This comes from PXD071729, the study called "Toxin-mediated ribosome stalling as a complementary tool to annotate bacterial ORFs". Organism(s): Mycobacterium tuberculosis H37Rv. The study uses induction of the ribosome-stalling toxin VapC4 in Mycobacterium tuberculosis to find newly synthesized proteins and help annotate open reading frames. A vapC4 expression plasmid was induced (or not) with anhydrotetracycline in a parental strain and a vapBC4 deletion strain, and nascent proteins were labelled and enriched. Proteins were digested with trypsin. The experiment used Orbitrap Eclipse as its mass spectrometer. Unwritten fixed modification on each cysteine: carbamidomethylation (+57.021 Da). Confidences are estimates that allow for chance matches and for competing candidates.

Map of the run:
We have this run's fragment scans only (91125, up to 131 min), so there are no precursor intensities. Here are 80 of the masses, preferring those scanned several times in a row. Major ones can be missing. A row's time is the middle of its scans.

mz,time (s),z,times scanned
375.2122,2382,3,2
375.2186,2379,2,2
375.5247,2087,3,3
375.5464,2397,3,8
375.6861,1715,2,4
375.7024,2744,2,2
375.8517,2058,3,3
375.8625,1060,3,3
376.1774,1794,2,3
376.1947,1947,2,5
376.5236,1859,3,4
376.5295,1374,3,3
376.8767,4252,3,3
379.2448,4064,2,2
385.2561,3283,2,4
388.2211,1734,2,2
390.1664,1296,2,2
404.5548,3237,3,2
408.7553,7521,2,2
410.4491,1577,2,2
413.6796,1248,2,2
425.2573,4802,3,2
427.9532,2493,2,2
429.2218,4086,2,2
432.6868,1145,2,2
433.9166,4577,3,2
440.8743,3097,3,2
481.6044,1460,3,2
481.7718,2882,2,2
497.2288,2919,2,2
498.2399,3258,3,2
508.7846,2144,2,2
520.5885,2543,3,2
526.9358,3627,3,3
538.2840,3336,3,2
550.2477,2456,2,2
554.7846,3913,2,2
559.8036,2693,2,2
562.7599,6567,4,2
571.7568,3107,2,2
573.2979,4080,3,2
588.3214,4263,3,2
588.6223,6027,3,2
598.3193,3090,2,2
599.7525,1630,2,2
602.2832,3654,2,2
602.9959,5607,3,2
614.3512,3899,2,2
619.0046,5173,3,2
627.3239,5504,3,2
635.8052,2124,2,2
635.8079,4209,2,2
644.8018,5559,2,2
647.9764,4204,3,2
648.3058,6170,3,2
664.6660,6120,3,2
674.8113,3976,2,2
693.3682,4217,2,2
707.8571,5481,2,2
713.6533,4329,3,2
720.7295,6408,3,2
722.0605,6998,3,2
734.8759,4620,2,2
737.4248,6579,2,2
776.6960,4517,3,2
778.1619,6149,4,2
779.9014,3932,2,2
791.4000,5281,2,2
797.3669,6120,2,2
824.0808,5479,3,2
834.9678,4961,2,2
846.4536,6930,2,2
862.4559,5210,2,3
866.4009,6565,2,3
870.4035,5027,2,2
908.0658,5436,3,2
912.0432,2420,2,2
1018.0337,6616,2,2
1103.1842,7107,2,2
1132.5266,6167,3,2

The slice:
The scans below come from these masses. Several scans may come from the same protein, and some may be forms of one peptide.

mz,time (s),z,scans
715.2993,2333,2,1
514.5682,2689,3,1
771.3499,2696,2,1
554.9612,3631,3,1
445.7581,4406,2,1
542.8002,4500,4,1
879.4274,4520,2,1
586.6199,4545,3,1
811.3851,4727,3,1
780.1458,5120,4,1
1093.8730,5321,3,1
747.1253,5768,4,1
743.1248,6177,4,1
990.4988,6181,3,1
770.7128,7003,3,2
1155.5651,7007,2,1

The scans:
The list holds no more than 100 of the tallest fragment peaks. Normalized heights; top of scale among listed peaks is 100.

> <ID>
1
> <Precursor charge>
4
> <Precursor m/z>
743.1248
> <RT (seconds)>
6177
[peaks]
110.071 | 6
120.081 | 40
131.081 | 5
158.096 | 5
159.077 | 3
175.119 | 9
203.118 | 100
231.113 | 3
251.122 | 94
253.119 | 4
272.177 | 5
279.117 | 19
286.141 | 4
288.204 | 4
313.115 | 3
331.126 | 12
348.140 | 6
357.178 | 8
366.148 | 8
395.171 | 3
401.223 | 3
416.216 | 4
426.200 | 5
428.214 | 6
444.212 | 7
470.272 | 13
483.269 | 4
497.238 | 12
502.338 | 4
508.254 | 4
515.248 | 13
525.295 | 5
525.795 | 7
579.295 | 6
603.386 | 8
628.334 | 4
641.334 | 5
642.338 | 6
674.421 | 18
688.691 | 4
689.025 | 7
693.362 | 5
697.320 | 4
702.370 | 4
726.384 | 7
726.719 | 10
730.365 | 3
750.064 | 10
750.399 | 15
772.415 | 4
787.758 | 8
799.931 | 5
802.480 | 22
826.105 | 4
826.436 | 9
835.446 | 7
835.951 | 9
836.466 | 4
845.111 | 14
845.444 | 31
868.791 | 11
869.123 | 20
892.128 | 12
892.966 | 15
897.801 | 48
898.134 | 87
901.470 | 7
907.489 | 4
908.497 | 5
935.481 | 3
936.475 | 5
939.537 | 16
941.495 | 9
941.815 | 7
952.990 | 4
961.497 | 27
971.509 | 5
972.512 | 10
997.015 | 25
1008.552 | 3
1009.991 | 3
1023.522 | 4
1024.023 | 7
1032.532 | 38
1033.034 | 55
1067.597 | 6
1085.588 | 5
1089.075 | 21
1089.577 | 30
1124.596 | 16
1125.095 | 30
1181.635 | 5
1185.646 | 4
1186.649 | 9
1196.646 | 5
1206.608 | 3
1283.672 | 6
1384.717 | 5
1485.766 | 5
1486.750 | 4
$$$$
Ion assignments: 110.071 -> immonium H | 120.081 -> immonium F | 131.081 -> internal SA-CO | 158.096 -> y1-NH3 | 159.077 -> internal SA | 175.119 -> y1 | 251.122 -> a2 | 279.117 -> b2 | 286.141 -> internal GDL | 288.204 -> y2 | 331.126 -> internal SAGD | 348.140 -> b3-H2O | 357.178 -> internal AGDL | 366.148 -> b3 | 395.171 -> internal EQH | 470.272 -> y8 2+ | 502.338 -> y4 | 525.295 -> y9-H2O 2+ | 525.795 -> y9-NH3 2+ | 603.386 -> y5 | 641.334 -> y17 3+ | 642.338 -> y11 2+ | 674.421 -> y6 | 688.691 -> y19 3+ | 689.025 -> y19 3+ M+1 | 726.384 -> y20 3+ | 726.719 -> y20 3+ M+1 | 750.064 -> y21 3+ | 750.399 -> y21 3+ M+1 | 787.758 -> y22 3+ | 799.931 -> y14 2+ | 802.480 -> y7 | 826.105 -> y23 3+ | 826.436 -> y15-H2O 2+ | 835.446 -> y15 2+ | 835.951 -> y15 2+ M+1 | 845.111 -> y24 3+ | 845.444 -> y24 3+ M+1 | 868.791 -> y25 3+ | 869.123 -> y25 3+ M+1 | 892.966 -> y16 2+ | 897.801 -> y26 3+ | 898.134 -> y26 3+ M+1 | 939.537 -> y8 | 952.990 -> y17-NH3 2+ | 961.497 -> y17 2+ | 997.015 -> y18 2+ | 1023.522 -> y19-H2O 2+ | 1024.023 -> y19-NH3 2+ | 1032.532 -> y19 2+ | 1033.034 -> y19 2+ M+1 | 1067.597 -> y9 | 1089.075 -> y20 2+ | 1089.577 -> y20 2+ M+1 | 1124.596 -> y21 2+ | 1125.095 -> y21 2+ M+1 | 1196.646 -> y10 | 1283.672 -> y11 | 1384.717 -> y12 | 1485.766 -> y13
Ranking:
1. FMSAGDLAIAAHDALTTSEQHQATTILR (99%)
Probable co-eluting peptide: WLTIAQAFAGPPGR (2+), giving 401.223 -> b3 | 483.269 -> y5 | 772.415 -> y8 | 971.509 -> y10 | 1185.646 -> y12

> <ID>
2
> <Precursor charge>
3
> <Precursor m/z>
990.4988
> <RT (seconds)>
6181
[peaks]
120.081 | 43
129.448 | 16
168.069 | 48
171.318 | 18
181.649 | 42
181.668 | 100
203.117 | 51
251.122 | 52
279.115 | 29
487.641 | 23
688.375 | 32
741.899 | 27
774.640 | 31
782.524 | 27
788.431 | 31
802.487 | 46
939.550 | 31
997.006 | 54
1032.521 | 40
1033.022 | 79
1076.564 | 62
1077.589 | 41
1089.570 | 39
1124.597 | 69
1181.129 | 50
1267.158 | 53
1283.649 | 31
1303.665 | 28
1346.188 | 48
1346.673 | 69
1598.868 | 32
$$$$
Same neutral mass as scan 1, in a different charge state and at about the same time. The peaks in common include scan 1's b2, y7, y8, y11, y18 2+, y19 2+ and y21 2+.
Ion assignments: 120.081 -> immonium F | 251.122 -> a2 | 279.115 -> b2 | 802.487 -> y7 | 939.550 -> y8 | 997.006 -> y18 2+ | 1032.521 -> y19 2+ | 1033.022 -> y19 2+ M+1 | 1124.597 -> y21 2+ | 1181.129 -> y22 2+ | 1267.158 -> y24 2+ | 1283.649 -> y11 | 1346.188 -> y26 2+ | 1598.868 -> y14
Ranking:
1. FMSAGDLAIAAHDALTTSEQHQATTILR (90%)

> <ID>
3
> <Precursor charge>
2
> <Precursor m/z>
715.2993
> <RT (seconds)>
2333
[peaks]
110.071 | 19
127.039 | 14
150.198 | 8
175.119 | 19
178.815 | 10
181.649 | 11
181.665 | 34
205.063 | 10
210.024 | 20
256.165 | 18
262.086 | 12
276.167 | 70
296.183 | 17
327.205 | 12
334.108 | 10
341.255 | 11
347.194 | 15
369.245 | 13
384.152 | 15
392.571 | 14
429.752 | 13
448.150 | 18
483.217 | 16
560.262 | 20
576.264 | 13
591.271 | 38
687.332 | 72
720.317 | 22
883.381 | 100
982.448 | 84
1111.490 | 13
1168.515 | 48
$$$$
Ion assignments: 175.119 -> y1 | 205.063 -> internal GM(ox) | 262.086 -> b3 | 276.167 -> y2 | 334.108 -> internal M(ox)GE | 384.152 -> b5-CH4SO | 448.150 -> b5 | 483.217 -> y8-NH3 2+ | 591.271 -> y5 | 720.317 -> y6 | 883.381 -> y7 | 982.448 -> y8 | 1111.490 -> y9 | 1168.515 -> y10
Ranking:
1. GGM(ox)GEVYEAEDTR (99%)

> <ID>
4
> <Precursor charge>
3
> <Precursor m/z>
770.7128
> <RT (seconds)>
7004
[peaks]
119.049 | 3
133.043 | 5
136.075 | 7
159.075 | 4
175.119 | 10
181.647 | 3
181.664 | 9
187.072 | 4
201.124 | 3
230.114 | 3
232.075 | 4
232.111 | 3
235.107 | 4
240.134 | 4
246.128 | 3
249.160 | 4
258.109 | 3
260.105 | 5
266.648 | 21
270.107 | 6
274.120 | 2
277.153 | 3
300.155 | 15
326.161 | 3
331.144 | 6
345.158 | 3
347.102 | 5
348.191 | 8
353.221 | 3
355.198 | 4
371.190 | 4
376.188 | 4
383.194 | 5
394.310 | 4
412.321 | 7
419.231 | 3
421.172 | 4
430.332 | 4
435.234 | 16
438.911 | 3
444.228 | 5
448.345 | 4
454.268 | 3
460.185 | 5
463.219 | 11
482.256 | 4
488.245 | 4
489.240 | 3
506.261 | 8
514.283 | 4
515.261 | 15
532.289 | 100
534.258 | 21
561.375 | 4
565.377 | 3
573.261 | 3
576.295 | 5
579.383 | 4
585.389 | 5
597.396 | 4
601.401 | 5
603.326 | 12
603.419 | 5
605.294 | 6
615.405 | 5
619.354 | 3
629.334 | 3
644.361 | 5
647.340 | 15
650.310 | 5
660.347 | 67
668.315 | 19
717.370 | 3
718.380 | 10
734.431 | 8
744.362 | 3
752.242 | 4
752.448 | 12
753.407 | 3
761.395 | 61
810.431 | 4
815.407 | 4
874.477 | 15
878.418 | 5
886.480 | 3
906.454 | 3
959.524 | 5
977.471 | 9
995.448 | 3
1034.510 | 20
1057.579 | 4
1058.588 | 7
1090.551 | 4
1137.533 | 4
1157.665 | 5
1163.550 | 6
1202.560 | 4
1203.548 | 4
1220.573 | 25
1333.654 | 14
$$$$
Ion assignments: 133.043 -> immonium C(cam) | 136.075 -> immonium Y | 159.075 -> a2 | 175.119 -> y1 | 187.072 -> b2 | 230.114 -> internal TGA | 232.075 -> internal AC | 232.111 -> internal CV-CO | 235.107 -> internal YA | 246.128 -> internal CL-CO | 249.160 -> internal IY-CO | 260.105 -> internal CV | 266.648 -> y4 2+ | 274.120 -> internal CL | 277.153 -> internal IY | 300.155 -> b3 | 331.144 -> internal ACV | 345.158 -> internal LAC | 347.102 -> internal GEC | 348.191 -> internal IYA | 419.231 -> internal YALA | 435.234 -> y3 | 444.228 -> internal LACV | 460.185 -> internal LGEC | 463.219 -> b4 | 506.261 -> a5 | 515.261 -> y4-NH3 | 532.289 -> y4 | 534.258 -> b5 | 603.326 -> y5 | 629.334 -> b6-H2O | 647.340 -> b6 | 660.347 -> y6 | 718.380 -> b7 | 744.362 -> y7-NH3 | 761.395 -> y7 | 874.477 -> y8 | 878.418 -> b8 | 977.471 -> b9 | 1034.510 -> y9 | 1090.551 -> b10 | 1163.550 -> y10 | 1202.560 -> y11-H2O | 1203.548 -> y11-NH3 | 1220.573 -> y11 | 1333.654 -> y12
Ranking:
1. ADIYALACVLGECLTGAPPYR (99%)

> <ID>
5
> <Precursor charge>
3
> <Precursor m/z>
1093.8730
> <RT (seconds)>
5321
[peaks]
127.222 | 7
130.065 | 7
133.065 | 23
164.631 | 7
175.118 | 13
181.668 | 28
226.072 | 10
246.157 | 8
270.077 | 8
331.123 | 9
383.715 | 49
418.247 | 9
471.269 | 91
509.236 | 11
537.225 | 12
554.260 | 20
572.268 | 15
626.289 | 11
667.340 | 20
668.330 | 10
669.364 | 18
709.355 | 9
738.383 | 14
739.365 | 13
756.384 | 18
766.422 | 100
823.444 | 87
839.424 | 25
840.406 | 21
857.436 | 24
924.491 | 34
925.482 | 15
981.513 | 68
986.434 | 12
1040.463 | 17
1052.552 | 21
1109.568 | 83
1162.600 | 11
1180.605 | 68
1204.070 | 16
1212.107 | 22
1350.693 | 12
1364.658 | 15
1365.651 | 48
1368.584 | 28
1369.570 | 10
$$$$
Ion assignments: 175.118 -> y1 | 246.157 -> y2 | 383.715 -> y8 2+ | 471.269 -> y5 | 554.260 -> b6-H2O | 572.268 -> b6 | 667.340 -> b7-H2O | 668.330 -> b7-NH3 | 669.364 -> y7 | 738.383 -> b8-H2O | 739.365 -> b8-NH3 | 756.384 -> b8 | 766.422 -> y8 | 823.444 -> y9 | 839.424 -> b9-H2O | 840.406 -> b9-NH3 | 857.436 -> b9 | 924.491 -> y10 | 981.513 -> y11 | 1052.552 -> y12 | 1109.568 -> y13 | 1162.600 -> y14-H2O | 1180.605 -> y14 | 1212.107 -> y27 2+
Ranking:
1. GDNATLLATPADTGLSQSESGIAGAGTGPPTPGAAR (90%)

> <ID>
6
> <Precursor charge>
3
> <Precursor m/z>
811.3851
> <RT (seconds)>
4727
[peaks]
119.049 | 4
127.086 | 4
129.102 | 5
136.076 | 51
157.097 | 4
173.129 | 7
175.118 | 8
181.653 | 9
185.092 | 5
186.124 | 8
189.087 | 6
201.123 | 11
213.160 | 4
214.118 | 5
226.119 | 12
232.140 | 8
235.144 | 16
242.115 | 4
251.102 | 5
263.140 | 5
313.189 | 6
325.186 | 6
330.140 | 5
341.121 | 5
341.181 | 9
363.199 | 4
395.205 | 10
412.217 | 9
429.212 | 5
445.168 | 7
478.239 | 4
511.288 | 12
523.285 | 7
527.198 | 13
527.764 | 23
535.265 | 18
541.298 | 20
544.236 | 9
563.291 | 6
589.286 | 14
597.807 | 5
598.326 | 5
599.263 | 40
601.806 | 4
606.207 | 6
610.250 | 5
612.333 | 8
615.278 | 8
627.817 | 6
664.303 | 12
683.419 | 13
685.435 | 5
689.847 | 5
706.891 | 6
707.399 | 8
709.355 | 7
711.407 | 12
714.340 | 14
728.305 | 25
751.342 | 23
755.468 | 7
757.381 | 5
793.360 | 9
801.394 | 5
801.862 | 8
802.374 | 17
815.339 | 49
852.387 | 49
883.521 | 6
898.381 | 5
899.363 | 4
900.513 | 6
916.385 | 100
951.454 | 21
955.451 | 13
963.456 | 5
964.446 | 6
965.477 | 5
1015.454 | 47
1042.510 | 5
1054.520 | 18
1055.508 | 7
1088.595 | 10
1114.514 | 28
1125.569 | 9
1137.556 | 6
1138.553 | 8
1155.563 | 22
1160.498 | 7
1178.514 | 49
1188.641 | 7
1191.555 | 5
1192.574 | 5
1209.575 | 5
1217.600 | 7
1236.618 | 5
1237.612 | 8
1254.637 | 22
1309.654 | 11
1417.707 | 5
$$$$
Ion assignments: 129.102 -> internal GV-CO | 136.076 -> immonium Y | 157.097 -> internal GV | 173.129 -> a2 | 175.118 -> y1 | 185.092 -> internal SP | 186.124 -> internal NV-CO | 189.087 -> internal TS | 201.123 -> b2 | 214.118 -> internal NV | 232.140 -> y2 | 235.144 -> internal VY-CO | 242.115 -> internal PSG | 263.140 -> internal VY | 330.140 -> internal SAGN | 341.181 -> internal PSGV | 395.205 -> y3 | 412.217 -> internal PSGVA | 478.239 -> y4-CH4SO | 511.288 -> internal PSGVAV | 523.285 -> b6-H2O | 535.265 -> y5-CH4SO | 541.298 -> b6 | 599.263 -> y5 | 612.333 -> b7 | 664.303 -> y6-CH4SO | 711.407 -> b8 | 728.305 -> y6 | 751.342 -> y14-H2O 2+ | 815.339 -> y7 | 852.387 -> y8-CH4SO | 898.381 -> y8-H2O | 899.363 -> y8-NH3 | 916.385 -> y8 | 951.454 -> y9-CH4SO | 1015.454 -> y9 | 1114.514 -> y10-CH4SO | 1137.556 -> b13-H2O | 1138.553 -> b13-NH3 | 1155.563 -> b13 | 1160.498 -> y10-H2O | 1178.514 -> y10 | 1236.618 -> b14-H2O | 1237.612 -> b14-NH3 | 1254.637 -> b14 | 1417.707 -> b15
Ranking:
1. LSPSGVAVDSAGNVYVTSEGM(ox)YGR (99%)

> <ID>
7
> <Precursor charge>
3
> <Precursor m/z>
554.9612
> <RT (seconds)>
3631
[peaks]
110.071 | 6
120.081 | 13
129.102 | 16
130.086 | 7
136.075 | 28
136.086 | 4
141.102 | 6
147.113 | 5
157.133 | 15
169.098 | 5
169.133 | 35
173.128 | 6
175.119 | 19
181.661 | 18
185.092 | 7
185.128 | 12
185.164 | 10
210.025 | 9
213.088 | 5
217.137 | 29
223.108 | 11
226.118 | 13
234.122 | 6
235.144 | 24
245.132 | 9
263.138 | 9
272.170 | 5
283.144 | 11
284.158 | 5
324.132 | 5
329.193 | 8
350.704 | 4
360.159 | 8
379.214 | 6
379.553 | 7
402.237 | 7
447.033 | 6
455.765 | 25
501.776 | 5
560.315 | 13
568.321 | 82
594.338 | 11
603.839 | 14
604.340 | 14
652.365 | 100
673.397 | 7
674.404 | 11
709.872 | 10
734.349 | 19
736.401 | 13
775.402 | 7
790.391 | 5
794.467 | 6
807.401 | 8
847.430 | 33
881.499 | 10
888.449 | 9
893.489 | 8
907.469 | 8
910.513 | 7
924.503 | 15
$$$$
Ion assignments: 175.119 -> y1 | 217.137 -> a2 | 245.132 -> b2 | 329.193 -> y3 | 360.159 -> b3 | 455.765 -> y8 2+ | 568.321 -> y10 2+ | 603.839 -> y11 2+ | 604.340 -> y11 2+ M+1 | 652.365 -> y12 2+ | 709.872 -> y13 2+ | 775.402 -> y14 2+ | 893.489 -> y8-NH3 | 910.513 -> y8
Ranking:
1. LMDPAPQPSQLRPGR (99%)

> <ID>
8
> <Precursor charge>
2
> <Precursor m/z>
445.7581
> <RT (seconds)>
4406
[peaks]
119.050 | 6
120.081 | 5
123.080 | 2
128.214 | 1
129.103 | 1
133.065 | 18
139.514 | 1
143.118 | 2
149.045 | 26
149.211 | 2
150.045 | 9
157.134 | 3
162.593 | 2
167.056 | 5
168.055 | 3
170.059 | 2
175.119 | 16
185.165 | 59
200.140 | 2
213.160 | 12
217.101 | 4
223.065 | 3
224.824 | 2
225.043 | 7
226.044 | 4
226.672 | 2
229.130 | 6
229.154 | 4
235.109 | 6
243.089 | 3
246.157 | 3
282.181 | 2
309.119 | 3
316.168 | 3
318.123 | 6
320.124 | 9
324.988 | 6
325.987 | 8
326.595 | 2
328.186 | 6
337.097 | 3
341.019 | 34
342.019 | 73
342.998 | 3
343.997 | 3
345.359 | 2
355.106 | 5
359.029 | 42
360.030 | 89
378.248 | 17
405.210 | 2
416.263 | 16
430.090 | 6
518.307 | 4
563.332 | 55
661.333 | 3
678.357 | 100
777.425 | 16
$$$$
Ion assignments: 120.081 -> immonium F | 175.119 -> y1 | 185.165 -> a2 | 213.160 -> b2 | 229.130 -> y2-NH3 | 246.157 -> y2 | 320.124 -> internal DFG | 328.186 -> b3 | 416.263 -> y4 | 563.332 -> y5 | 661.333 -> y6-NH3 | 678.357 -> y6 | 777.425 -> y7
Ranking:
1. LVDFGIAR (99%)

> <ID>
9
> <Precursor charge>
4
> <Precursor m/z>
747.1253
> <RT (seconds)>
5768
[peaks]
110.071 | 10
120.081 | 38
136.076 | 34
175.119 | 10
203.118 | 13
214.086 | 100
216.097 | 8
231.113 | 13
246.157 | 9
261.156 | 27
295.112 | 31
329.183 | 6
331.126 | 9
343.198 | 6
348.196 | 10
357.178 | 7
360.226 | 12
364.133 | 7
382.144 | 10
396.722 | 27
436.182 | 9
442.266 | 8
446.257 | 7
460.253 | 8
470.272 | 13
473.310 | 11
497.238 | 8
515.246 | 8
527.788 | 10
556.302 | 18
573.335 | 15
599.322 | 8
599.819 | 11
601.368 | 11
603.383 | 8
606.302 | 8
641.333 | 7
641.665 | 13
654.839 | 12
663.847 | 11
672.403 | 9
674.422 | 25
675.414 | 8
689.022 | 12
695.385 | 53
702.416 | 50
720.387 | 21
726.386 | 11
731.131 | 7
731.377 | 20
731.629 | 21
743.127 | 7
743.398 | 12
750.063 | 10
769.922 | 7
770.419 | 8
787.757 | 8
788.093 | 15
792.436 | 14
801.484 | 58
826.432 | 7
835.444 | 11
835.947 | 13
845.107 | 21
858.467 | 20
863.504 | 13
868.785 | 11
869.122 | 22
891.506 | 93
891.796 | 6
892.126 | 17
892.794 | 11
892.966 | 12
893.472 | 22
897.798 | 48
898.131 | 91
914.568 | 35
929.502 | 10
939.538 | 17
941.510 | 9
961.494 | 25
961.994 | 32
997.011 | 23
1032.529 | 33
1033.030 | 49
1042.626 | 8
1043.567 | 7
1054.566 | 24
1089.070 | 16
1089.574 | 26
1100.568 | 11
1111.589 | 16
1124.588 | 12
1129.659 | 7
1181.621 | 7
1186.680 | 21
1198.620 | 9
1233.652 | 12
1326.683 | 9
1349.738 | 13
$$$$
Against scan 2, the neutral mass is about 16.00 Da heavier. The peaks in common include that scan's y8, y18 2+, y19 2+ and y21 2+. Moved by the same mass: that scan's b2 to 295.112.
Ion assignments: 110.071 -> immonium H | 120.081 -> immonium F | 175.119 -> y1 | 216.097 -> internal SAG | 231.113 -> b2-CH4SO | 295.112 -> b2 | 331.126 -> internal SAGD | 357.178 -> internal AGDL | 364.133 -> b3-H2O | 382.144 -> b3 | 470.272 -> y8 2+ | 603.383 -> y5 | 641.333 -> y17 3+ | 641.665 -> y17 3+ M+1 | 674.422 -> y6 | 726.386 -> y20 3+ | 731.131 -> parent-CH4SO 4+ | 731.377 -> parent-CH4SO 4+ M+1 | 731.629 -> parent-CH4SO 4+ M+2 | 750.063 -> y21 3+ | 787.757 -> y22 3+ | 788.093 -> y22 3+ M+1 | 835.444 -> y15 2+ | 835.947 -> y15 2+ M+1 | 845.107 -> y24 3+ | 868.785 -> y25 3+ | 869.122 -> y25 3+ M+1 | 892.966 -> y16 2+ | 893.472 -> y16 2+ M+1 | 897.798 -> y26 3+ | 898.131 -> y26 3+ M+1 | 939.538 -> y8 | 961.494 -> y17 2+ | 961.994 -> y17 2+ M+1 | 997.011 -> y18 2+ | 1032.529 -> y19 2+ | 1033.030 -> y19 2+ M+1 | 1089.070 -> y20 2+ | 1089.574 -> y20 2+ M+1 | 1124.588 -> y21 2+
Ranking:
1. FM(ox)SAGDLAIAAHDALTTSEQHQATTILR (99%)
Probable co-eluting peptide: RPLVNDPVYGSQLVTQLVNK (3+), giving 261.156 -> y2 | 360.226 -> y3 | 473.310 -> y4 | 601.368 -> y5 | 695.385 -> b6 | 702.416 -> y6 | 792.436 -> b7 | 801.484 -> y7 | 891.506 -> b8 | 914.568 -> y8 | 1042.626 -> y9 | 1054.566 -> b9 | 1111.589 -> b10 | 1129.659 -> y10 | 1186.680 -> y11 | 1198.620 -> b11 | 1326.683 -> b12 | 1349.738 -> y12

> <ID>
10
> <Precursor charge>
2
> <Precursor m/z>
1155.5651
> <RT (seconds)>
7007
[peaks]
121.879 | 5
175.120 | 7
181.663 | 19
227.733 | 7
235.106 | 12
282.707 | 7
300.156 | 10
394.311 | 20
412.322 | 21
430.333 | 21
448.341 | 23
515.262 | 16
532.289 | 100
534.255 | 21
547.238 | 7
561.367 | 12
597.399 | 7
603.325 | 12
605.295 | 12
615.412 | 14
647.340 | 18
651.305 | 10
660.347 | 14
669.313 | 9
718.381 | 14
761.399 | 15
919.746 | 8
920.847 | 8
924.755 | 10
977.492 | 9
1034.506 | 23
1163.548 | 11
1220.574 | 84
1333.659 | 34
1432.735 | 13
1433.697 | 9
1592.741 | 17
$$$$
Same neutral mass as scan 4, at another charge and at about the same time. Recurring here: that scan's y4, y5, y6, y7, y9, y10, y11 and y12.
Ion assignments: 175.120 -> y1 | 235.106 -> internal YA | 300.156 -> b3 | 515.262 -> y4-NH3 | 532.289 -> y4 | 534.255 -> b5 | 603.325 -> y5 | 647.340 -> b6 | 660.347 -> y6 | 718.381 -> b7 | 761.399 -> y7 | 977.492 -> b9 | 1034.506 -> y9 | 1163.548 -> y10 | 1220.574 -> y11 | 1333.659 -> y12 | 1432.735 -> y13 | 1592.741 -> y14
Ranking:
1. ADIYALACVLGECLTGAPPYR (99%)

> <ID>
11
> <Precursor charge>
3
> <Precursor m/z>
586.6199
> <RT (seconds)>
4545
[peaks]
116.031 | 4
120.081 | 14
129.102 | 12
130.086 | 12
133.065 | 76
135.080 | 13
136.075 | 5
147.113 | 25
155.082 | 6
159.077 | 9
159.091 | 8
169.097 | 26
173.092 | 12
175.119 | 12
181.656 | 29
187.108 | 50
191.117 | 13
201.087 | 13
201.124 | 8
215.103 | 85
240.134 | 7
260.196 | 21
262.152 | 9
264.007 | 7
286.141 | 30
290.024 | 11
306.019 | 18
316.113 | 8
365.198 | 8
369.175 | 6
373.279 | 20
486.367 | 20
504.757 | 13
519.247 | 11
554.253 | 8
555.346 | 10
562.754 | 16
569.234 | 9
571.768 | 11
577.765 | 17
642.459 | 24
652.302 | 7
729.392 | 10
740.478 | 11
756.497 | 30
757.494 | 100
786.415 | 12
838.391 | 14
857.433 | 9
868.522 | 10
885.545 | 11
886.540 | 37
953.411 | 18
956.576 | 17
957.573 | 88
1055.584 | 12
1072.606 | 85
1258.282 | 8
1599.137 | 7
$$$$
Ion assignments: 159.091 -> immonium W | 175.119 -> y1 | 262.152 -> y2 | 365.198 -> y7 2+ | 519.247 -> y5 | 729.392 -> y7 | 786.415 -> y8 | 857.433 -> y9
Ranking:
1. WSPGDSATVAGPLAADSR (90%)

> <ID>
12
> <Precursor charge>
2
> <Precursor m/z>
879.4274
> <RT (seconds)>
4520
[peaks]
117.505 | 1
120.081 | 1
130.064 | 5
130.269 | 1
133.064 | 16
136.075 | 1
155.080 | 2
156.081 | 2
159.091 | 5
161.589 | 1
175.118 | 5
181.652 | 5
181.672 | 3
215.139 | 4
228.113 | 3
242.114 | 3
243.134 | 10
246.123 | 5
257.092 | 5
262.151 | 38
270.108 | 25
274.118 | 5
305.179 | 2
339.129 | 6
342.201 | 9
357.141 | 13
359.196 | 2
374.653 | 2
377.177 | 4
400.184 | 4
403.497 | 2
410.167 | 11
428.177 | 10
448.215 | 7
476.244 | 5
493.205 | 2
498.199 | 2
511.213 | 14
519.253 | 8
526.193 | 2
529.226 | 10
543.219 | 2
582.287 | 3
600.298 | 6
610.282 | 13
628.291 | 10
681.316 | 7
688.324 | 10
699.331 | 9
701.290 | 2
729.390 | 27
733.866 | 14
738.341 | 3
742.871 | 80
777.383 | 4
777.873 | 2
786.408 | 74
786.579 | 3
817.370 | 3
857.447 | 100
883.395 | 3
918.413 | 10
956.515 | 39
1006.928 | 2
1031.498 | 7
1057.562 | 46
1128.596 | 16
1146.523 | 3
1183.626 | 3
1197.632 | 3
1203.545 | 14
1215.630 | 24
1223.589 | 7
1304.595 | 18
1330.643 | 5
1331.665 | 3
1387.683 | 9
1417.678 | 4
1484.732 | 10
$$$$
The same neutral mass as scan 11, in a different charge state and at about the same time. Shared peaks include scan 11's y1, y2, y5, y7, y8 and y9.
Ion assignments: 155.080 -> internal PG | 159.091 -> immonium W | 175.118 -> y1 | 242.114 -> internal SPG | 246.123 -> a2 | 262.151 -> y2 | 270.108 -> internal PGD | 274.118 -> b2 | 357.141 -> internal SPGD | 377.177 -> y3 | 428.177 -> internal PGDSA | 448.215 -> y4 | 519.253 -> y5 | 529.226 -> internal PGDSAT | 543.219 -> b5 | 701.290 -> b7 | 729.390 -> y7 | 733.866 -> y16-H2O 2+ | 742.871 -> y16 2+ | 777.383 -> y17-H2O 2+ | 777.873 -> y17-NH3 2+ | 786.408 -> y8 | 857.447 -> y9 | 883.395 -> b9-H2O | 956.515 -> y10 | 1057.562 -> y11 | 1128.596 -> y12 | 1215.630 -> y13 | 1387.683 -> y15 | 1484.732 -> y16
Ranking:
1. WSPGDSATVAGPLAADSR (99%)
Probable co-eluting peptide: IEVITGDITEPDTAER (2+), giving 243.134 -> b2 | 342.201 -> b3 | 476.244 -> y4 | 688.324 -> y6 | 817.370 -> y7 | 918.413 -> y8 | 1031.498 -> y9 | 1146.523 -> y10 | 1203.545 -> y11 | 1304.595 -> y12 | 1417.678 -> y13

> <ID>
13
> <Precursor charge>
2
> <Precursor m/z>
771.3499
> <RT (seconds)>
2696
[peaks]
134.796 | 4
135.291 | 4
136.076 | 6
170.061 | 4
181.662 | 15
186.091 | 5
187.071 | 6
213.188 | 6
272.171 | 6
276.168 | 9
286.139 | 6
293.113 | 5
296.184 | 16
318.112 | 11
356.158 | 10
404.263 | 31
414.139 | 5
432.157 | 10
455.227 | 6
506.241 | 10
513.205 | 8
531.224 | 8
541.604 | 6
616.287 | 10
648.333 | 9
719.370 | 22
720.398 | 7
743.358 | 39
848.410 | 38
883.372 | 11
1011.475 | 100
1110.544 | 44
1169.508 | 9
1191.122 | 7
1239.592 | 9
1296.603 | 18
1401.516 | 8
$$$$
Ion assignments: 136.076 -> immonium Y | 187.071 -> internal GE | 286.139 -> internal GEV | 293.113 -> internal YE | 318.112 -> internal MGE | 404.263 -> y3 | 432.157 -> b5 | 506.241 -> y8 2+ | 531.224 -> b6 | 648.333 -> y5 | 719.370 -> y6 | 848.410 -> y7 | 1011.475 -> y8 | 1110.544 -> y9 | 1239.592 -> y10 | 1296.603 -> y11
Ranking:
1. GGMGEVYEAEDTRK (99%)

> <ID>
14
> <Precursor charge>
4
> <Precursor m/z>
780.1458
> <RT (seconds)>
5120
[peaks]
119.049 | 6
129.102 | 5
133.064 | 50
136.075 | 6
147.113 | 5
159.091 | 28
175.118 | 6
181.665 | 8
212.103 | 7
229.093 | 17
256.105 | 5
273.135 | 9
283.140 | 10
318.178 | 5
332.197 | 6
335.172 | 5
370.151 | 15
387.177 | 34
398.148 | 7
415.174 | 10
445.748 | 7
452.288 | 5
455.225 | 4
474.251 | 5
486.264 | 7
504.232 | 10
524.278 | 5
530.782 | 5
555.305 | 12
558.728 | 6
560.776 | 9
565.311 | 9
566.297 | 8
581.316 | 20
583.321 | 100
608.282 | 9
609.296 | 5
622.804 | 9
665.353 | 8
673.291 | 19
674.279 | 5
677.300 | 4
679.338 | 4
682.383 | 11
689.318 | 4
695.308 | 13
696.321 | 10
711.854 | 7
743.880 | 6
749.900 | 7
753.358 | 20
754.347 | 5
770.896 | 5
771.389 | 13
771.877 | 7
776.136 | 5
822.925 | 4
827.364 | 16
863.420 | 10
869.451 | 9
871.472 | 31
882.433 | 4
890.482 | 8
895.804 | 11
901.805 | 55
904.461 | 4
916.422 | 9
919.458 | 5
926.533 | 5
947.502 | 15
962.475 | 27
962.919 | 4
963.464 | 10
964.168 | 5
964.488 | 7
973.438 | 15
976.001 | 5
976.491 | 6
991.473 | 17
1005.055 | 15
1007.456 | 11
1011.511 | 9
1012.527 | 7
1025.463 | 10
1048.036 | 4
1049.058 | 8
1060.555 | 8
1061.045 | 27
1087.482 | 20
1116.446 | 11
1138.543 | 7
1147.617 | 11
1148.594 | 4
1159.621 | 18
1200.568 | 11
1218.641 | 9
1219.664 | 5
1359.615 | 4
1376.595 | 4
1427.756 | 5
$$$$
Ion assignments: 129.102 -> y1-H2O | 147.113 -> y1 | 159.091 -> immonium W | 229.093 -> b3 | 283.140 -> internal PNA | 318.178 -> y3 | 387.177 -> a4 | 398.148 -> b4-NH3 | 415.174 -> b4 | 445.748 -> y9 2+ | 474.251 -> y10 2+ | 486.264 -> y5 | 565.311 -> y12-H2O 2+ | 566.297 -> y6-NH3 | 581.316 -> y18 3+ | 583.321 -> y6 | 608.282 -> internal PSQTGH | 665.353 -> y7-NH3 | 682.383 -> y7 | 869.451 -> y27 3+ | 871.472 -> y18 2+ | 890.482 -> y9 | 901.805 -> y28 3+ | 947.502 -> y10 | 1005.055 -> y21 2+ | 1147.617 -> y12 | 1218.641 -> y13 | 1359.615 -> b14-NH3
Ranking:
1. GGNWPSQTGHSPAVPNALQASLGHAVPPAGNK (90%)
Probable co-eluting peptide: RTDADNPGPTLLNGYGGFETSR (3+), giving 175.118 -> y1 | 673.291 -> b6 | 827.364 -> b8 | 916.422 -> y8 | 973.438 -> y9 | 1025.463 -> b10 | 1087.482 -> y10 | 1138.543 -> b11 | 1200.568 -> y11

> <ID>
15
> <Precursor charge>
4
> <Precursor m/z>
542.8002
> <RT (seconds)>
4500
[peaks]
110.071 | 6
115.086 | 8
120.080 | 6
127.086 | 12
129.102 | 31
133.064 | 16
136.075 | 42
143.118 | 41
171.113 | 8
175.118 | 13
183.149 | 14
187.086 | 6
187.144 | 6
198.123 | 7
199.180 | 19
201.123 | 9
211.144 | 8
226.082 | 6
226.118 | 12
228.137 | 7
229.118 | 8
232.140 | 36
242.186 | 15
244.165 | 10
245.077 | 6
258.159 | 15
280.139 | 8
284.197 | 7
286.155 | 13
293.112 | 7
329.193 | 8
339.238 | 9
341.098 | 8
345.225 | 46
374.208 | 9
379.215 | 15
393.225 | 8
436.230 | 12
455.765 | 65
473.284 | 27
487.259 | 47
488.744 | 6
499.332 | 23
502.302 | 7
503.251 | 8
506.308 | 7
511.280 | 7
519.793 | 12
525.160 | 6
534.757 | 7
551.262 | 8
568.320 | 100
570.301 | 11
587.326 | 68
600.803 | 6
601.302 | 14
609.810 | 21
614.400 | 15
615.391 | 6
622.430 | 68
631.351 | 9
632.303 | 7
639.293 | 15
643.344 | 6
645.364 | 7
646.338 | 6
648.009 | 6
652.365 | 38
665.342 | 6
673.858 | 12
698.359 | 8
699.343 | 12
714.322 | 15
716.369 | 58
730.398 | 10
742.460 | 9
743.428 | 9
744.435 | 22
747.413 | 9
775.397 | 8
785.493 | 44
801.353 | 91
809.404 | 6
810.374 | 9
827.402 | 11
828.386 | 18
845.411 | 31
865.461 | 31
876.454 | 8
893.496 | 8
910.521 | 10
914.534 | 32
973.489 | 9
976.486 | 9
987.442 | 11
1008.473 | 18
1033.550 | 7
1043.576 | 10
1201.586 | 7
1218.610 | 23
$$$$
Compared with scan 7, the neutral mass is about 505.31 Da heavier. The peaks in common include that scan's y1, y3, y8, y8 2+, y10 2+, y12 2+ and y14 2+. Shifted by that mass: scan 7's b3 to 865.461 (b8 here).
Ion assignments: 110.071 -> immonium H | 175.118 -> y1 | 199.180 -> a2 | 232.140 -> y2 | 280.139 -> internal AAH | 329.193 -> y3 | 379.215 -> y10 3+ | 393.225 -> internal IAAH | 455.765 -> y8 2+ | 506.308 -> b5 | 511.280 -> y9-NH3 2+ | 519.793 -> y9 2+ | 568.320 -> y10 2+ | 648.009 -> y18 3+ | 652.365 -> y12 2+ | 775.397 -> y14 2+ | 865.461 -> b8 | 893.496 -> y8-NH3 | 910.521 -> y8 | 1033.550 -> b10
Ranking:
1. LIAAHLMDPAPQPSQLRPGR (99%)

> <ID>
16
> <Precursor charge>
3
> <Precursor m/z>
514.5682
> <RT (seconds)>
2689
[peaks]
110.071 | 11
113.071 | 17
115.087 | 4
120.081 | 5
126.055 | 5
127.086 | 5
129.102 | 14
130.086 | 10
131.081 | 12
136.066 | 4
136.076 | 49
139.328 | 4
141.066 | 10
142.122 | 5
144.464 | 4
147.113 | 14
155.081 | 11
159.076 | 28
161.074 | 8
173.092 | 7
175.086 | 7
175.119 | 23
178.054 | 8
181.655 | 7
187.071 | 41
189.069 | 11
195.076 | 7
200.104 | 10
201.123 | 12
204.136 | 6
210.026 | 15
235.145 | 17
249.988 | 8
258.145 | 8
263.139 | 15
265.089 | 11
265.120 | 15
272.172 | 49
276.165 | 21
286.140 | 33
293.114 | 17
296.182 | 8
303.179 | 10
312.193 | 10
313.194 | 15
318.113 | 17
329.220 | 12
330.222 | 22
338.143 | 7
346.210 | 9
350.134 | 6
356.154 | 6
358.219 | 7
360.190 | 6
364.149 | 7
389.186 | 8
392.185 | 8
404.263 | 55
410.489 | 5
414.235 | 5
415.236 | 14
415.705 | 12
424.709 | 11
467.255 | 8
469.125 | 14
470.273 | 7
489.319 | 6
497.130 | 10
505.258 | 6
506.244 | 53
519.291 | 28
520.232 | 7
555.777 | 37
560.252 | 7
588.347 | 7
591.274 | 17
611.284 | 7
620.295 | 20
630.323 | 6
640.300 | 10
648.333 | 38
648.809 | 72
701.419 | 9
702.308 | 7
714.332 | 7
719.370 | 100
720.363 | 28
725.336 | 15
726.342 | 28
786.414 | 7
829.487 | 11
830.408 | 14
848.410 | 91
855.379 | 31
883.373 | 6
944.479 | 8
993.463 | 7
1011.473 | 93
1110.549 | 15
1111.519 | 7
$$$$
The same neutral mass as scan 13, at another charge and at about the same time. Shared peaks include that scan's y3, y5, y6, y7, y8, y8 2+ and y9.
Ion assignments: 129.102 -> y1-H2O | 130.086 -> y1-NH3 | 136.076 -> immonium Y | 147.113 -> y1 | 159.076 -> internal GE-CO | 161.074 -> internal GM-CO | 187.071 -> internal GE | 189.069 -> internal GM | 235.145 -> internal VY-CO | 263.139 -> internal VY | 265.120 -> internal YE-CO | 286.140 -> internal GEV | 293.114 -> internal YE | 318.113 -> internal MGE | 360.190 -> y6 2+ | 364.149 -> internal YEA | 392.185 -> internal EVY | 404.263 -> y3 | 415.705 -> y7-H2O 2+ | 424.709 -> y7 2+ | 506.244 -> y8 2+ | 519.291 -> y4 | 555.777 -> y9 2+ | 620.295 -> y10 2+ | 630.323 -> y5-H2O | 640.300 -> y11-NH3 2+ | 648.333 -> y5 | 648.809 -> y11 2+ | 714.332 -> y12 2+ | 719.370 -> y6 | 830.408 -> y7-H2O | 848.410 -> y7 | 993.463 -> y8-H2O | 1011.473 -> y8 | 1110.549 -> y9
Ranking:
1. GGMGEVYEAEDTRK (99%)

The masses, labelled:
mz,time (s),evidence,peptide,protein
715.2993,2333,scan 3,GGM(ox)GEVYEAEDTR,pknD
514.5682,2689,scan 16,GGMGEVYEAEDTRK,pknD
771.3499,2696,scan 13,GGMGEVYEAEDTRK,pknD
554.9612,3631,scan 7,LMDPAPQPSQLRPGR,pknD
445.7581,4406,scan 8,LVDFGIAR,pknD
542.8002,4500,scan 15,LIAAHLMDPAPQPSQLRPGR,pknD
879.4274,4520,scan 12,WSPGDSATVAGPLAADSR,pknD
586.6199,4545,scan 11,WSPGDSATVAGPLAADSR,pknD
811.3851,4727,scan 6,LSPSGVAVDSAGNVYVTSEGM(ox)YGR,pknD
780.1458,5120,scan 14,GGNWPSQTGHSPAVPNALQASLGHAVPPAGNK,pknD
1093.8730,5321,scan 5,GDNATLLATPADTGLSQSESGIAGAGTGPPTPGAAR,pknD
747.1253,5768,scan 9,FM(ox)SAGDLAIAAHDALTTSEQHQATTILR,pknD
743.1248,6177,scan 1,FMSAGDLAIAAHDALTTSEQHQATTILR,pknD
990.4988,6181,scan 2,FMSAGDLAIAAHDALTTSEQHQATTILR,pknD
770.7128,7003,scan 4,ADIYALACVLGECLTGAPPYR,pknD
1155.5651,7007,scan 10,ADIYALACVLGECLTGAPPYR,pknD

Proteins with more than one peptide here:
- Scans 1, 2, 3, 4, 5, 6, 7, 8, 9, 10, 11, 12, 13, 14, 15 and 16: 11 peptides of Serine/threonine-protein kinase PknD (pknD, P9WI79). These scans cover residues 24-37, 154-161, 195-215, 222-241, 262-289, 291-376 and 426-449 of its 664 residues.